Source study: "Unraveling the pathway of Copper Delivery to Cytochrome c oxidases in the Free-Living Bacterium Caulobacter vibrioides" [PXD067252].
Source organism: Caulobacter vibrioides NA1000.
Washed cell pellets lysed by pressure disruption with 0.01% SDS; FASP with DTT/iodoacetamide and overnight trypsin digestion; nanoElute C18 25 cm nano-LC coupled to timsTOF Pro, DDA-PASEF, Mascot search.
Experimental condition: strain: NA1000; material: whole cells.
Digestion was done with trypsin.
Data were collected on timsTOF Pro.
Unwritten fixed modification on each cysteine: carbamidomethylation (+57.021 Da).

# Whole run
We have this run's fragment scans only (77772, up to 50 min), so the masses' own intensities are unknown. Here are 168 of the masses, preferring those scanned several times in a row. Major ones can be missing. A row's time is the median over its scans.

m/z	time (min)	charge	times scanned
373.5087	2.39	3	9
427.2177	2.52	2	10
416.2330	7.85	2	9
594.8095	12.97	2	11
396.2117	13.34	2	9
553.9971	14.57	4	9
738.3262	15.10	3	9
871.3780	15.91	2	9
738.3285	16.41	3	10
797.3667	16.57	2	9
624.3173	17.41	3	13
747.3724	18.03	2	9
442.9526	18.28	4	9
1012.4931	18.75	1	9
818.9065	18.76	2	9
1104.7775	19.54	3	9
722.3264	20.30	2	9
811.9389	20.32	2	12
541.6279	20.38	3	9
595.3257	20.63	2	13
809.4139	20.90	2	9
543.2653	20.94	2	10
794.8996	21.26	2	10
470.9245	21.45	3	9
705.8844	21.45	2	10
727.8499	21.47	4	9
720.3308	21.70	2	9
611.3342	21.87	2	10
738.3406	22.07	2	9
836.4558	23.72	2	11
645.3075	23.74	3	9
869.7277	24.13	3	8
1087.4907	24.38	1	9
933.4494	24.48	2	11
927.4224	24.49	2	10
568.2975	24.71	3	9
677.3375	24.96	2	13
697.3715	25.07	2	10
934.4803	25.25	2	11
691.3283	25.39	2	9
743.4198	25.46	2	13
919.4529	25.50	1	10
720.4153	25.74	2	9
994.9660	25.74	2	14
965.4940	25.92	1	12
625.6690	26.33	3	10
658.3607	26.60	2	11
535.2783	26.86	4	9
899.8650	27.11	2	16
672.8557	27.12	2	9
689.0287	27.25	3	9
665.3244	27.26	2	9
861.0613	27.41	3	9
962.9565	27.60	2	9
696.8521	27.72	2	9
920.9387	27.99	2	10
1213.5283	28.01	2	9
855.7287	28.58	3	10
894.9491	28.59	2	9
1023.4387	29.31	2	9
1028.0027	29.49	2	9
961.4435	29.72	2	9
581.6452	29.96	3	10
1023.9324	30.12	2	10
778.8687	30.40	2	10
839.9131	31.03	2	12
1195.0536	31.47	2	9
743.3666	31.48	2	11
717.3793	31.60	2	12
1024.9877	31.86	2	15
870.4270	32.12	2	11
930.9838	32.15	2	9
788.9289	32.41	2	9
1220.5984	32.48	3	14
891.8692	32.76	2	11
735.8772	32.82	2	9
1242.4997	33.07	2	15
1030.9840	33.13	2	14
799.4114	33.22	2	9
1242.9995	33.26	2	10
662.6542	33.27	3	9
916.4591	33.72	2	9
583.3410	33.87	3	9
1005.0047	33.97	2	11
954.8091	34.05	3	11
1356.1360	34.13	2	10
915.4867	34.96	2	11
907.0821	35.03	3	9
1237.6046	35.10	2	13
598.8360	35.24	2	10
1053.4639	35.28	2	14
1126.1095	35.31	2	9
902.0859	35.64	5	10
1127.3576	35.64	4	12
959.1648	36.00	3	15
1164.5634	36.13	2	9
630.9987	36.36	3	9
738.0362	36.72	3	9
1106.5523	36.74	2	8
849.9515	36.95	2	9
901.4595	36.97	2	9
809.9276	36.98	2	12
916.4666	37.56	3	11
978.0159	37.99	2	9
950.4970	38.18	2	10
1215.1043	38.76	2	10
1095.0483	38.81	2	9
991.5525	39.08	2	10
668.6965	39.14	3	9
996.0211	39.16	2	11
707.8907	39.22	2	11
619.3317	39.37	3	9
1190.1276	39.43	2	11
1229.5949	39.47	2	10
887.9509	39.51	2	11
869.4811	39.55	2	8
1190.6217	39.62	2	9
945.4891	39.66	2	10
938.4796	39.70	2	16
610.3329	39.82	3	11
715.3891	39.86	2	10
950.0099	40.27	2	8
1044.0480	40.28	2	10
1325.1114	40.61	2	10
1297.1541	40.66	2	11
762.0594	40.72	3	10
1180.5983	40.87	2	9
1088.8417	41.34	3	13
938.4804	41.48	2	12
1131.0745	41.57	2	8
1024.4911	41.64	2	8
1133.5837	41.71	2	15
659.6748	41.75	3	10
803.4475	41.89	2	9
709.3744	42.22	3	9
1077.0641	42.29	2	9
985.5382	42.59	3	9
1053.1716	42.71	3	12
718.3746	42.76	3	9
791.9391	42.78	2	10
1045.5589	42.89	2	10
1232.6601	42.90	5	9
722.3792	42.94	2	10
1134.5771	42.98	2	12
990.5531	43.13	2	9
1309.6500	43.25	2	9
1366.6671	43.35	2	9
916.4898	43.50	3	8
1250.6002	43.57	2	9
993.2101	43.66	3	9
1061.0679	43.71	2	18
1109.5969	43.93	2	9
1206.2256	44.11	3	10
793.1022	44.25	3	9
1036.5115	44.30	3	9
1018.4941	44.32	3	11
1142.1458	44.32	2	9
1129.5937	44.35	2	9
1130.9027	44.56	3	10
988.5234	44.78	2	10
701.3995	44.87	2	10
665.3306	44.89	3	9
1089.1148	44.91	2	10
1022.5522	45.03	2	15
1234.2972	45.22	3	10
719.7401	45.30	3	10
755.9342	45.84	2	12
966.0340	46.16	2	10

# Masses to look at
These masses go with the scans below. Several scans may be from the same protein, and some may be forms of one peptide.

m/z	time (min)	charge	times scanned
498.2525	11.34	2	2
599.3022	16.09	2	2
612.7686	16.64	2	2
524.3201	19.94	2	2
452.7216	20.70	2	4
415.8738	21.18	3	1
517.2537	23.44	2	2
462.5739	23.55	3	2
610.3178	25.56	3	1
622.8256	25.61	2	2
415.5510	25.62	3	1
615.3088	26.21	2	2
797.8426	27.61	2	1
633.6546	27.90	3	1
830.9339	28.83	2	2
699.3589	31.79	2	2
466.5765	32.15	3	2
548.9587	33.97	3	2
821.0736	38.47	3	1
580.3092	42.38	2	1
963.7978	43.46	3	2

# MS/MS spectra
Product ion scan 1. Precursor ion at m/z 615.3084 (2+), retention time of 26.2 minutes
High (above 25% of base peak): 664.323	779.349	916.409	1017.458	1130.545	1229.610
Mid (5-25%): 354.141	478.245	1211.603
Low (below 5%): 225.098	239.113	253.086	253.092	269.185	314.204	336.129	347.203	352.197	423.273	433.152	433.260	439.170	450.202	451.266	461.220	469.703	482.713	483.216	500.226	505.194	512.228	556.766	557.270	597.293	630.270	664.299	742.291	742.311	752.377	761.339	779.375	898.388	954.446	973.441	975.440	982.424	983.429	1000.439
Peaks accounted for:
y3 347.203
y4 478.245
y5 664.323
y6 779.349
y7 916.409
y8 1017.458
y9 1130.545
b3 314.204
b4 451.266
b6 752.377
b8 954.446
y4-NH3 461.220
y6-H2O 761.339
y7-H2O 898.388
y8-NH3 1000.439
y8-H2O 2+ 500.226
y9-H2O 2+ 556.766
b4-H2O 433.260
a4 423.273
precursor 1229.610
internal-HD-CO 225.098
internal-TH 239.113
internal-HD 253.092
internal-THD-H2O 336.129
internal-ITH 352.197
internal-THD 354.141
internal-DWM 433.152
internal-HDW 439.170
Best candidate: VITHDWMATR (0.99)

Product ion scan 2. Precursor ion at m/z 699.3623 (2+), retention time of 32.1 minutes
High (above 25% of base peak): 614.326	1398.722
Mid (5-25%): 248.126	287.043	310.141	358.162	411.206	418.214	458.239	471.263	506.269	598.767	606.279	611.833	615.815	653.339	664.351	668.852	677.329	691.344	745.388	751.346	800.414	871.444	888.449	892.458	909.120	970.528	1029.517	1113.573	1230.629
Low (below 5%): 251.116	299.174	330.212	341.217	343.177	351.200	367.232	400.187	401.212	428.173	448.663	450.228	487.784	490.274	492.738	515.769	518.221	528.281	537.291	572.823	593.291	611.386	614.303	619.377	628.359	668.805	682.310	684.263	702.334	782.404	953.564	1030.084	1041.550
Peaks accounted for:
y6 745.388
y7 892.458
y8 1029.517
b6 653.339
Best candidate: APTVHFVLDQDR (0.90)

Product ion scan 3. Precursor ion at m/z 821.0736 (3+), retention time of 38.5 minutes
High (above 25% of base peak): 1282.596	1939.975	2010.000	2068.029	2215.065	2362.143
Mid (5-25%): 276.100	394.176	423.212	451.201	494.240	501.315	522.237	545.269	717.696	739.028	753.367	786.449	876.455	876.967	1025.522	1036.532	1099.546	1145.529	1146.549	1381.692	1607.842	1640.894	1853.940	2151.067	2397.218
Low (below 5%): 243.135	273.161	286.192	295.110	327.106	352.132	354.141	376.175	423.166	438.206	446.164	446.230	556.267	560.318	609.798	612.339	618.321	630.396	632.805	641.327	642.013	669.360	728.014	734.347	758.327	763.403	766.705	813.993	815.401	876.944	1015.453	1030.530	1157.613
Peaks accounted for:
y4 501.315
y7 786.449
y9 1030.530
y10 1145.529
y11 1282.596
y12 1381.692
y14 1607.842
y16 2+ 876.455
y18 1939.975
y20 2068.029
y21 2215.065
y21 3+ 739.028
y22 2362.143
b3 394.176
b4 451.201
b5 522.237
y5-H2O 612.339
y11-H2O 2+ 632.805
y20-H2O 2+ 1025.522
y21-CH4SO 2151.067
b3-H2O 376.175
b6-CH4SO 545.269
a5 494.240
precursor-NH3 3+ 815.401
internal-M(ox)GA 276.100
internal-FM(ox) 295.110
internal-FM(ox)G 352.132
Best candidate: VFM(ox)GASTGSLLVHDDEGVENVLR (0.99)

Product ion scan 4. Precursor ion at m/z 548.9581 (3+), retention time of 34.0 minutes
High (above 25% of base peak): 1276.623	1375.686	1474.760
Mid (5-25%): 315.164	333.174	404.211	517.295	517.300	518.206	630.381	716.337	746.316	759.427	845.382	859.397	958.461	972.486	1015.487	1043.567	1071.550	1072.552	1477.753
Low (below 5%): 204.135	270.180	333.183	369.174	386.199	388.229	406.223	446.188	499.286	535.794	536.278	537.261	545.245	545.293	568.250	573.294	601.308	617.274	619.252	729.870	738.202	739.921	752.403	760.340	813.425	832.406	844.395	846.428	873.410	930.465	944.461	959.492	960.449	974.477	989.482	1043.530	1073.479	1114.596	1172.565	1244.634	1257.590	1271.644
Peaks accounted for:
y2 204.135
y3 333.174
y4 404.211
y5 517.300
y6 630.381
y7 759.427
y9 989.482
y10 2+ 573.294
y11 1276.623
y12 1375.686
y13 1474.760
b3 270.180
b9 1015.487
y3-H2O 315.164
y4-H2O 386.199
y5-H2O 499.286
internal-MRDD 518.206
Best candidate: GIVVMRDDEIIAEGK (0.99)

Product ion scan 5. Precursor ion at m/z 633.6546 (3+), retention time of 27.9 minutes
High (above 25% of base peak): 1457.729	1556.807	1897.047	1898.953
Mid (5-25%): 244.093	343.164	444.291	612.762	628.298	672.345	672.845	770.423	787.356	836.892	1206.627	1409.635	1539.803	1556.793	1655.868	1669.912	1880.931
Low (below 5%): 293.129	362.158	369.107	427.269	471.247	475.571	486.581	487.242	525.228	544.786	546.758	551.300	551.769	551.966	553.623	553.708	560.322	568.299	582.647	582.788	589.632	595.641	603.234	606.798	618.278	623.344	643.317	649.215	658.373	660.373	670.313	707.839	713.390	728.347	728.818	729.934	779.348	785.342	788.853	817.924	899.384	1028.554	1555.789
Peaks accounted for:
y4 444.291
y6 660.373
y10 2+ 568.299
y11 1206.627
y12 2+ 672.345
y13 1457.729
y14 1556.793
y15 1655.868
y16 3+ 595.641
b3 244.093
b4 343.164
b11 2+ 546.758
b14 2+ 728.347
y4-NH3 427.269
precursor 1898.953
y12 2+ iso1 672.845
Best candidate: GGEVVNHAGRDFTDIGVR (0.99)

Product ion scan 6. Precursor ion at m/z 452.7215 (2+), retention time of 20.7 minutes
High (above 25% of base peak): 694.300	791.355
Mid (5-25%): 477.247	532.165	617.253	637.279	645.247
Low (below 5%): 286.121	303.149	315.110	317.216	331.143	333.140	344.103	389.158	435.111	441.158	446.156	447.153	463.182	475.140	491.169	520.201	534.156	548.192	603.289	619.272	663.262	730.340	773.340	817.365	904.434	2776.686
Peaks accounted for:
y3 317.216
y4 477.247
y5 637.279
y6 694.300
y7 791.355
b6 645.247
a6 617.253
precursor 904.434
internal-PGC 315.110
internal-CGI 331.143
internal-GCCG 435.111
internal-PGCC 475.140
internal-PGCCG 532.165
Best candidate: LPGCCGIK (0.99)

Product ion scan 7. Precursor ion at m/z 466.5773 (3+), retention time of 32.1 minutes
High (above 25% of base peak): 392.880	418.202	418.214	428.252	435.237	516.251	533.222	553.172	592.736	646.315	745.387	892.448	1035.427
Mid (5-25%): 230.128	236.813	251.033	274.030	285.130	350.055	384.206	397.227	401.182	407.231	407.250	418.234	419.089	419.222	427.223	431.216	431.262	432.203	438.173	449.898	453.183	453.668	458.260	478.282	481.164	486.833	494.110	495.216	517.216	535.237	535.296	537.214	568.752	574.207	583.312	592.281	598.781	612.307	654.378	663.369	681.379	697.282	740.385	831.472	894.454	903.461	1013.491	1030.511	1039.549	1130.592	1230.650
Peaks accounted for:
y3 418.202
y4 533.222
y5 646.315
y6 745.387
y7 892.448
b11 2+ 612.307
y3-NH3 401.182
internal-PTVH 435.237
Best candidate: APTVHFVLDQDR (0.99)

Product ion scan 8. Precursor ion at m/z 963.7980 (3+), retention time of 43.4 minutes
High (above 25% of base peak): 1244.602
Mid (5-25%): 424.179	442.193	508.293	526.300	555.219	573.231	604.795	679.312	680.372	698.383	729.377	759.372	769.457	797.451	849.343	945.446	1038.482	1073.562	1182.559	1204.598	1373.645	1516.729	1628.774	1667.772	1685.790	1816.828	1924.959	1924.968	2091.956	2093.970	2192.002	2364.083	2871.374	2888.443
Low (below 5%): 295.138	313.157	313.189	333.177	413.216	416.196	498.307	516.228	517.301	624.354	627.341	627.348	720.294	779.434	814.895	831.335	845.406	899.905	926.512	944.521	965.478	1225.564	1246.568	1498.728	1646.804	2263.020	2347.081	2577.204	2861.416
Peaks accounted for:
y3 333.177
y5 517.301
y7 729.377
y9 945.446
y12 1244.602
y13 1373.645
y16 1685.790
y17 1816.828
y20 2192.002
y21 2263.020
y22 2364.083
y22 2+ 1182.559
y25 2577.204
b4 313.189
b7 526.300
b8 627.348
b9 698.383
b10 797.451
b11 944.521
b12 1073.562
b13 1204.598
b16 1516.729
y16-H2O 1667.772
y17-H2O 2+ 899.905
y22-NH3 2347.081
b7-H2O 508.293
b9-H2O 680.372
b10-H2O 779.434
b11-H2O 926.512
b16-H2O 1498.728
b17-NH3 1628.774
a7 498.307
a10 769.457
internal-PNTE 442.193
internal-PTTTD 516.228
Best candidate: GAALGGVTAVFEMPNTEPTTTDPDALADK (0.99)

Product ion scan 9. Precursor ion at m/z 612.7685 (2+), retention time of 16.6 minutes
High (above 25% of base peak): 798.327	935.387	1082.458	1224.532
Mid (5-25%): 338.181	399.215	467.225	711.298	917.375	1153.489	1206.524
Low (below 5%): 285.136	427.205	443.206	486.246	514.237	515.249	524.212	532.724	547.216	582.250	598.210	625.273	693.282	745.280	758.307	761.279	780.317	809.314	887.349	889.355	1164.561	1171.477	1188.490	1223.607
Peaks accounted for:
y2 338.181
y3 467.225
y4 582.250
y5 711.298
y6 798.327
y7 935.387
y8 1082.458
y9 1153.489
b4 427.205
b5 514.237
b7 758.307
b8 887.349
y5-H2O 693.282
y6-H2O 780.317
y7-H2O 917.375
y8-H2O 2+ 532.724
b6-H2O 625.273
a4 399.215
a5 486.246
precursor 1224.532
internal-FH 285.136
internal-AFHS 443.206
Best candidate: AAFHSEDEYR (0.99)

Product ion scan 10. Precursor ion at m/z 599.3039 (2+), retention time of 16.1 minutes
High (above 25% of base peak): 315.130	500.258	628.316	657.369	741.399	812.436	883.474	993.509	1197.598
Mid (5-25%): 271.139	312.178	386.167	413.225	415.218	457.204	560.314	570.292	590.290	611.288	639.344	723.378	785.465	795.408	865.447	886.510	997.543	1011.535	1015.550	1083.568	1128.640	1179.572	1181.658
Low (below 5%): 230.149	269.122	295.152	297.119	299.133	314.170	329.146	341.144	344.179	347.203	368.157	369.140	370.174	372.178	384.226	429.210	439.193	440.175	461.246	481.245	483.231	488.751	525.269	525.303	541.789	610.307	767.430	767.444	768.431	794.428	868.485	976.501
Peaks accounted for:
y2 312.178
y3 413.225
y4 500.258
y5 628.316
y6 741.399
y7 812.436
y8 883.474
y9 1011.535
y10 2+ 541.789
b3 315.130
b4 386.167
b5 457.204
b6 570.292
y2-NH3 295.152
y4-NH3 483.231
y5-H2O 610.307
y5-NH3 611.288
y7-H2O 794.428
y7-NH3 795.408
b3-H2O 297.119
b4-H2O 368.157
b4-NH3 369.140
b5-H2O 439.193
b5-NH3 440.175
a5 429.210
precursor 1197.598
internal-AQA 271.139
internal-QAAL 384.226
Best candidate: DAQAALQSTHR (0.99)

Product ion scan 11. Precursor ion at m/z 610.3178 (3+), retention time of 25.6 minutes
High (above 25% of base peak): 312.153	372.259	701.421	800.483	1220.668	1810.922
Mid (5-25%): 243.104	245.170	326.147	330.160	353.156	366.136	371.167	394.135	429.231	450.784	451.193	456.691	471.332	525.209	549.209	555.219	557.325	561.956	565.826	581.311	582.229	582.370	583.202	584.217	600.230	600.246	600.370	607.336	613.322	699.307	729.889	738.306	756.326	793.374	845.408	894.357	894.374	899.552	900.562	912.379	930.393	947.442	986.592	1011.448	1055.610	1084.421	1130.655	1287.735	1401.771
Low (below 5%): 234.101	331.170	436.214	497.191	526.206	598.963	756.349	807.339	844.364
Peaks accounted for: nothing assigned
Best candidate: no confident match

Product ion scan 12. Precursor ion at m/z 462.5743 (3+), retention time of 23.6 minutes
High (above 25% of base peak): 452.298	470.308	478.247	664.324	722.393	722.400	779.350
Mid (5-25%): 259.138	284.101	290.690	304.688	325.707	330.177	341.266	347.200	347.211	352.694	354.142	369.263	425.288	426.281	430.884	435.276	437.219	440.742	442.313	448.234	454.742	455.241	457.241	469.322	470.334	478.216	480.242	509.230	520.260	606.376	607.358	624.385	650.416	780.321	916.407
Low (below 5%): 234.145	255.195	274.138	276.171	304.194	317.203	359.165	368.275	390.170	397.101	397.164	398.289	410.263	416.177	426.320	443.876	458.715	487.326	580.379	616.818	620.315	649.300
Against scan 1, this peptide measures about 156.10 Da heavier. Shared peaks include that scan's y3, y4, y5, y6 and y7. Moved by the same mass: that scan's b3 to 470.308 (b4 here), b4 to 607.358 (b5 here).
Peaks accounted for:
y2 276.171
y3 347.200
y4 478.247
y5 664.324
y6 779.350
y7 916.407
y7 2+ 458.715
y8 2+ 509.230
b3 369.263
b4 470.308
b5 607.358
b6 722.393
b7 2+ 454.742
b8 2+ 520.260
y2-NH3 259.138
y3-NH3 330.177
b4-H2O 452.298
b6-H2O 2+ 352.694
a3 341.266
a4 442.313
internal-THD 354.142
Best candidate: RVITHDWMATR (0.99)

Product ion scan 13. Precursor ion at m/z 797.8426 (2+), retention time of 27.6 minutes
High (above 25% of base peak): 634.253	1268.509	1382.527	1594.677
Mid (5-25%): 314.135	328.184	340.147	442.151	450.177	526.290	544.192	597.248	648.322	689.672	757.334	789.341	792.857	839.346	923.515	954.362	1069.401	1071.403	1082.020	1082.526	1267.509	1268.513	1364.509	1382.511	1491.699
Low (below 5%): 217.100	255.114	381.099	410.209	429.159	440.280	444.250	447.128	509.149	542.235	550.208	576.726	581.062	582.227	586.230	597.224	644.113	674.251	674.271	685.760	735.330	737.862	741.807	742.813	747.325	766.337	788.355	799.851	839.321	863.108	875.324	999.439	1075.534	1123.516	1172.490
Peaks accounted for:
y3 450.177
y4 597.248
y7 839.346
y8 954.362
y9 1069.401
y11 1267.509
y11 2+ 634.253
y12 1382.527
b3 328.184
b5 526.290
y10-H2O 2+ 576.726
y12-H2O 1364.509
precursor-NH3 2+ 789.341
precursor 1594.677
internal-DPT 314.135
internal-DPTD 429.159
Best candidate: LVDPTDDGGQFCDR (0.99)

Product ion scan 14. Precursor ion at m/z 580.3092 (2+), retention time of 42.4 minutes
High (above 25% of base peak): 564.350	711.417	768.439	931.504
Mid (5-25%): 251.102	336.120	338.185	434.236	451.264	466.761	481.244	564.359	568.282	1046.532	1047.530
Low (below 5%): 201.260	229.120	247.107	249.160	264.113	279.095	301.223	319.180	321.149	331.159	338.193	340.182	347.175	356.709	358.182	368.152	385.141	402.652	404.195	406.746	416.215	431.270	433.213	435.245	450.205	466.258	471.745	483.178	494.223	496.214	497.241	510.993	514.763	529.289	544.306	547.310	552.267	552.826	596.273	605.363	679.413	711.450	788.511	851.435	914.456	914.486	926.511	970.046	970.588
Peaks accounted for:
y2 338.185
y3 451.264
y4 564.350
y5 711.417
y6 768.439
y7 931.504
y7 2+ 466.258
y8 1046.532
b2 229.120
b5 596.273
y3-NH3 434.236
y7-NH3 914.486
y8-H2O 2+ 514.763
internal-DYG 336.120
internal-YGFL 481.244
y7 2+ iso1 466.761
Best candidate: LDYGFLLYR (0.99)

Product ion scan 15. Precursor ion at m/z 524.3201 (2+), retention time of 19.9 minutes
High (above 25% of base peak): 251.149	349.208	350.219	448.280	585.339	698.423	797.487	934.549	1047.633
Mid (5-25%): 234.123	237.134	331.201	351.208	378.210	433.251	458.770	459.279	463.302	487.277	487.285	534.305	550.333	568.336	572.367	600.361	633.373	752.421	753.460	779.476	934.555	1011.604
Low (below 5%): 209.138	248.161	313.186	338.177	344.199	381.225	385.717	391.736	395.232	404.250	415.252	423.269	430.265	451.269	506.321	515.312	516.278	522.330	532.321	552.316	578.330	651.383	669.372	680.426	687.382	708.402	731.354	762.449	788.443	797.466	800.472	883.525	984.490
Peaks accounted for:
y2 248.161
y3 349.208
y4 448.280
y5 585.339
y6 698.423
y7 797.487
y8 934.549
b2 251.149
b3 350.219
b4 463.302
b5 600.361
b7 800.472
b8 2+ 451.269
y3-H2O 331.201
y4-H2O 430.265
y7-H2O 779.476
y8-H2O 2+ 458.770
b7-H2O 2+ 391.736
b8-H2O 883.525
a5 572.367
precursor-H2O 2+ 515.312
precursor 1047.633
internal-HV-CO 209.138
internal-HV 237.134
internal-HVLH 487.277
Best candidate: IHVLHVTTK (0.99)

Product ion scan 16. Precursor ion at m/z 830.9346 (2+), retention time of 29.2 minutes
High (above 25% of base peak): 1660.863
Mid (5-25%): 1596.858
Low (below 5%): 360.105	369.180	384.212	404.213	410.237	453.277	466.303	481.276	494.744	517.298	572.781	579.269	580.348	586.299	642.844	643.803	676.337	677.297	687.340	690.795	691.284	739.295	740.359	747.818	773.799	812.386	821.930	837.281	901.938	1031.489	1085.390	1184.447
Relative to scan 4, this peptide measures about 16.00 Da heavier. Shared peaks include that scan's y4 and y5. Shifted by that mass: scan 4's b9 to 1031.489.
Peaks accounted for:
y4 404.213
y5 517.298
b9 1031.489
b10 2+ 572.781
y12-H2O 2+ 687.340
precursor-H2O 2+ 821.930
precursor 1660.863
Best candidate: GIVVM(ox)RDDEIIAEGK (0.60)

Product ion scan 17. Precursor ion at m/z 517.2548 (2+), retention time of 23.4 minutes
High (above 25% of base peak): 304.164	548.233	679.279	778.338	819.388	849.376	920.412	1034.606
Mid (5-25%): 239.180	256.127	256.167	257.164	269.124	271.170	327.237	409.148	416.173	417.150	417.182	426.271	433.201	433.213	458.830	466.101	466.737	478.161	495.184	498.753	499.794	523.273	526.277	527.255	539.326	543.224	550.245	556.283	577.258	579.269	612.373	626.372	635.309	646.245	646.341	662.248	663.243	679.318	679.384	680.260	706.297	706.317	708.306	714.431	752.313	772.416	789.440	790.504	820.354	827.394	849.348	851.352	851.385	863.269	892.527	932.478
Peaks accounted for:
y2 304.164
y3 433.201
y6 778.338
y7 849.376
y8 920.412
b3 256.167
y3-NH3 416.173
Best candidate: LAAGCKEER (0.90)

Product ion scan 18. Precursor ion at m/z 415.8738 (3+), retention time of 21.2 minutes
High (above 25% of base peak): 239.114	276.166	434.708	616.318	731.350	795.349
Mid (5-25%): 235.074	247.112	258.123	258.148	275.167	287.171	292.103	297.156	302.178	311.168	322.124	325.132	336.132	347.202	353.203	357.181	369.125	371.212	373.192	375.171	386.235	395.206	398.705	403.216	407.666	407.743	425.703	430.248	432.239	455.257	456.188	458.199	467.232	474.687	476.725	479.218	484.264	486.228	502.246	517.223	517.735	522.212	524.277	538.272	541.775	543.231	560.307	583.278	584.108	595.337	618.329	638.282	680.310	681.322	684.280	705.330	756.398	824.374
Compared with scan 1, the neutral mass is about 16.00 Da heavier. The peaks in common include that scan's y3. Shifted by that mass: scan 1's y5 to 680.310, y6 to 795.349.
Peaks accounted for:
y2 276.166
y3 347.202
y5 680.310
y6 795.349
y8 2+ 517.223
y4-NH3 2+ 239.114
y5-CH4SO 616.318
y7-NH3 2+ 458.199
b8-H2O 2+ 476.725
Best candidate: VITHDWM(ox)ATR (0.99)

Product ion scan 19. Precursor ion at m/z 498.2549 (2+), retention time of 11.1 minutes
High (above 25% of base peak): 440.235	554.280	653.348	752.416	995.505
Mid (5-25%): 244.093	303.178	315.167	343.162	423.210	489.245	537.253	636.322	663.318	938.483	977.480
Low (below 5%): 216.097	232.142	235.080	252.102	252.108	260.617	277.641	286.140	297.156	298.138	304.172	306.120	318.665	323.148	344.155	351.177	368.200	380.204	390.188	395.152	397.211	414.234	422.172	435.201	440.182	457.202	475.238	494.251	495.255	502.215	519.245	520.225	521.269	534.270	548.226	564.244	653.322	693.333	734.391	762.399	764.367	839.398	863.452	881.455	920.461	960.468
Against scan 5, the neutral mass is about 903.45 Da lighter. Shared peaks include that scan's b3 and b4. Shifted by that mass: scan 5's y11 to 303.178 (y3 here), y13 to 554.280 (y5 here), y14 to 653.348 (y6 here), y15 to 752.416 (y7 here).
Peaks accounted for:
y2 232.142
y3 303.178
y4 440.235
y5 554.280
y5 2+ 277.641
y6 653.348
y7 752.416
y8 881.455
y9 938.483
b3 244.093
b4 343.162
b7 693.333
b8 764.367
y4-NH3 423.210
y5-NH3 537.253
y6-NH3 636.322
y6-NH3 2+ 318.665
y7-NH3 2+ 368.200
y8-H2O 863.452
y9-H2O 920.461
a3 216.097
a4 315.167
precursor-H2O 2+ 489.245
precursor 995.505
internal-NH 252.108
internal-GEV 286.140
internal-NHA 323.148
internal-VNH 351.177
Best candidate: GGEVVNHAGR (0.99)

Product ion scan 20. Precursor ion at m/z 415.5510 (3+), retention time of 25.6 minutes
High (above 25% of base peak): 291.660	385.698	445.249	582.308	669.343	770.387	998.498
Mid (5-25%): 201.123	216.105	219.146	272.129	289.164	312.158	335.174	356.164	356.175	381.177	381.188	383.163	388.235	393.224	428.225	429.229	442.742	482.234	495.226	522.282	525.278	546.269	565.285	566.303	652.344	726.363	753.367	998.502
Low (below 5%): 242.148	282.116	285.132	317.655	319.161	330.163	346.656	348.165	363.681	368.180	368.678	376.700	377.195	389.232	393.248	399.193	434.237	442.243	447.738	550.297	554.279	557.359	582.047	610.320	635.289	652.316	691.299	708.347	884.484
Peaks accounted for:
y2 289.164
y3 388.235
y4 445.249
y5 582.308
y5 2+ 291.660
y6 669.343
y6 2+ 335.174
y7 770.387
y7 2+ 385.698
y8 2+ 442.243
y9 998.502
y4-NH3 428.225
y5-NH3 565.285
y6-NH3 652.316
y7-NH3 753.367
y7-H2O 2+ 376.700
a2 219.146
internal-DLT-H2O 312.158
internal-DLT 330.163
internal-SHGV 381.188
Best candidate: FVDLTSHGVNR (0.99)

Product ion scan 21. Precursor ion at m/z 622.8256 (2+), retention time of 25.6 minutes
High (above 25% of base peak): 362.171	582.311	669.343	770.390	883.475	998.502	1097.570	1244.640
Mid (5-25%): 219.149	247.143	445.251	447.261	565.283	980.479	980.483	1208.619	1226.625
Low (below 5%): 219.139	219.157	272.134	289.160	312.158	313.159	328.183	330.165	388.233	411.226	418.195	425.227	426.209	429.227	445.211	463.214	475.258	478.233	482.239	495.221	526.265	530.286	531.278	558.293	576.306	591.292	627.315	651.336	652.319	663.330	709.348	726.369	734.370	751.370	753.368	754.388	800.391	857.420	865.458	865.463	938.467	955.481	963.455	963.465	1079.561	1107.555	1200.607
Same neutral mass as scan 20, at another charge and at about the same time. Shared peaks include that scan's y2, y3, y4, y5, y6, y7 and y9.
Peaks accounted for:
y2 289.160
y3 388.233
y4 445.251
y5 582.311
y6 669.343
y7 770.390
y8 883.475
y9 998.502
y10 1097.570
b2 247.143
b3 362.171
b4 475.258
b5 576.306
b6 663.330
b7 800.391
b8 857.420
y2-NH3 272.134
y5-NH3 565.283
y6-H2O 651.336
y6-NH3 652.319
y7-NH3 753.368
y8-H2O 865.463
y9-H2O 980.483
y10-H2O 1079.561
b5-H2O 558.293
b9-H2O 938.467
a2 219.149
a4 447.261
precursor 1244.640
internal-DLT-H2O 312.158
internal-DLT 330.165
Best candidate: FVDLTSHGVNR (0.99)

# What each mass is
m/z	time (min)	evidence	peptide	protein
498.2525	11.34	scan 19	GGEVVNHAGR	Dihydroorotase (A0A0H3C5S1)
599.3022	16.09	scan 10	DAQAALQSTHR	Dihydroorotase (A0A0H3C5S1)
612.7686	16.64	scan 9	AAFHSEDEYR	Dihydroorotase (A0A0H3C5S1)
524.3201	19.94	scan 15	IHVLHVTTK	Dihydroorotase (A0A0H3C5S1)
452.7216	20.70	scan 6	LPGCCGIK	Dihydroorotase (A0A0H3C5S1)
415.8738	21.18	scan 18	VITHDWM(ox)ATR	Dihydroorotase (A0A0H3C5S1)
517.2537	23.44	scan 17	LAAGCKEER	Enoyl-CoA hydratase/isomerase family protein (A0A0H3C9C7)
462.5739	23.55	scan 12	RVITHDWMATR	Dihydroorotase (A0A0H3C5S1)
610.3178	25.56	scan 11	unassigned	-
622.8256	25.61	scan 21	FVDLTSHGVNR	Dihydroorotase (A0A0H3C5S1)
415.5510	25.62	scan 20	FVDLTSHGVNR	Dihydroorotase (A0A0H3C5S1)
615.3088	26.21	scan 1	VITHDWMATR	Dihydroorotase (A0A0H3C5S1)
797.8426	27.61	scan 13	LVDPTDDGGQFCDR	msrA2
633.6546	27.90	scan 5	GGEVVNHAGRDFTDIGVR	Dihydroorotase (A0A0H3C5S1)
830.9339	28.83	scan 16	GIVVM(ox)RDDEIIAEGK (uncertain)	Dihydroorotase (A0A0H3C5S1), if the peptide is right
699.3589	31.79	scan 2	APTVHFVLDQDR	acrB4
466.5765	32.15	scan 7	APTVHFVLDQDR	acrB4
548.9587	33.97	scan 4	GIVVMRDDEIIAEGK	Dihydroorotase (A0A0H3C5S1)
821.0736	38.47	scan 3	VFM(ox)GASTGSLLVHDDEGVENVLR	Dihydroorotase (A0A0H3C5S1)
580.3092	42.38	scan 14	LDYGFLLYR	msrA2
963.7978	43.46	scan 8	GAALGGVTAVFEMPNTEPTTTDPDALADK	Dihydroorotase (A0A0H3C5S1)

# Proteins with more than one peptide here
- Scans 1, 3, 4, 5, 6, 8, 9, 10, 12, 15, 18, 19, 20 and 21: 12 peptides of Dihydroorotase (CCNA_00392, A0A0H3C5S1). These scans cover residues 11-28, 82-110, 142-172, 178-187, 208-218, 230-238, 349-359, 386-396 and 418-432 of its 444 residues. Scan 16 may belong here too.
- Scans 13 and 14: 2 peptides of Peptide methionine sulfoxide reductase MsrA 2 (msrA2, Q9A9E9). These scans cover residues 90-98 and 102-115 of its 196 residues.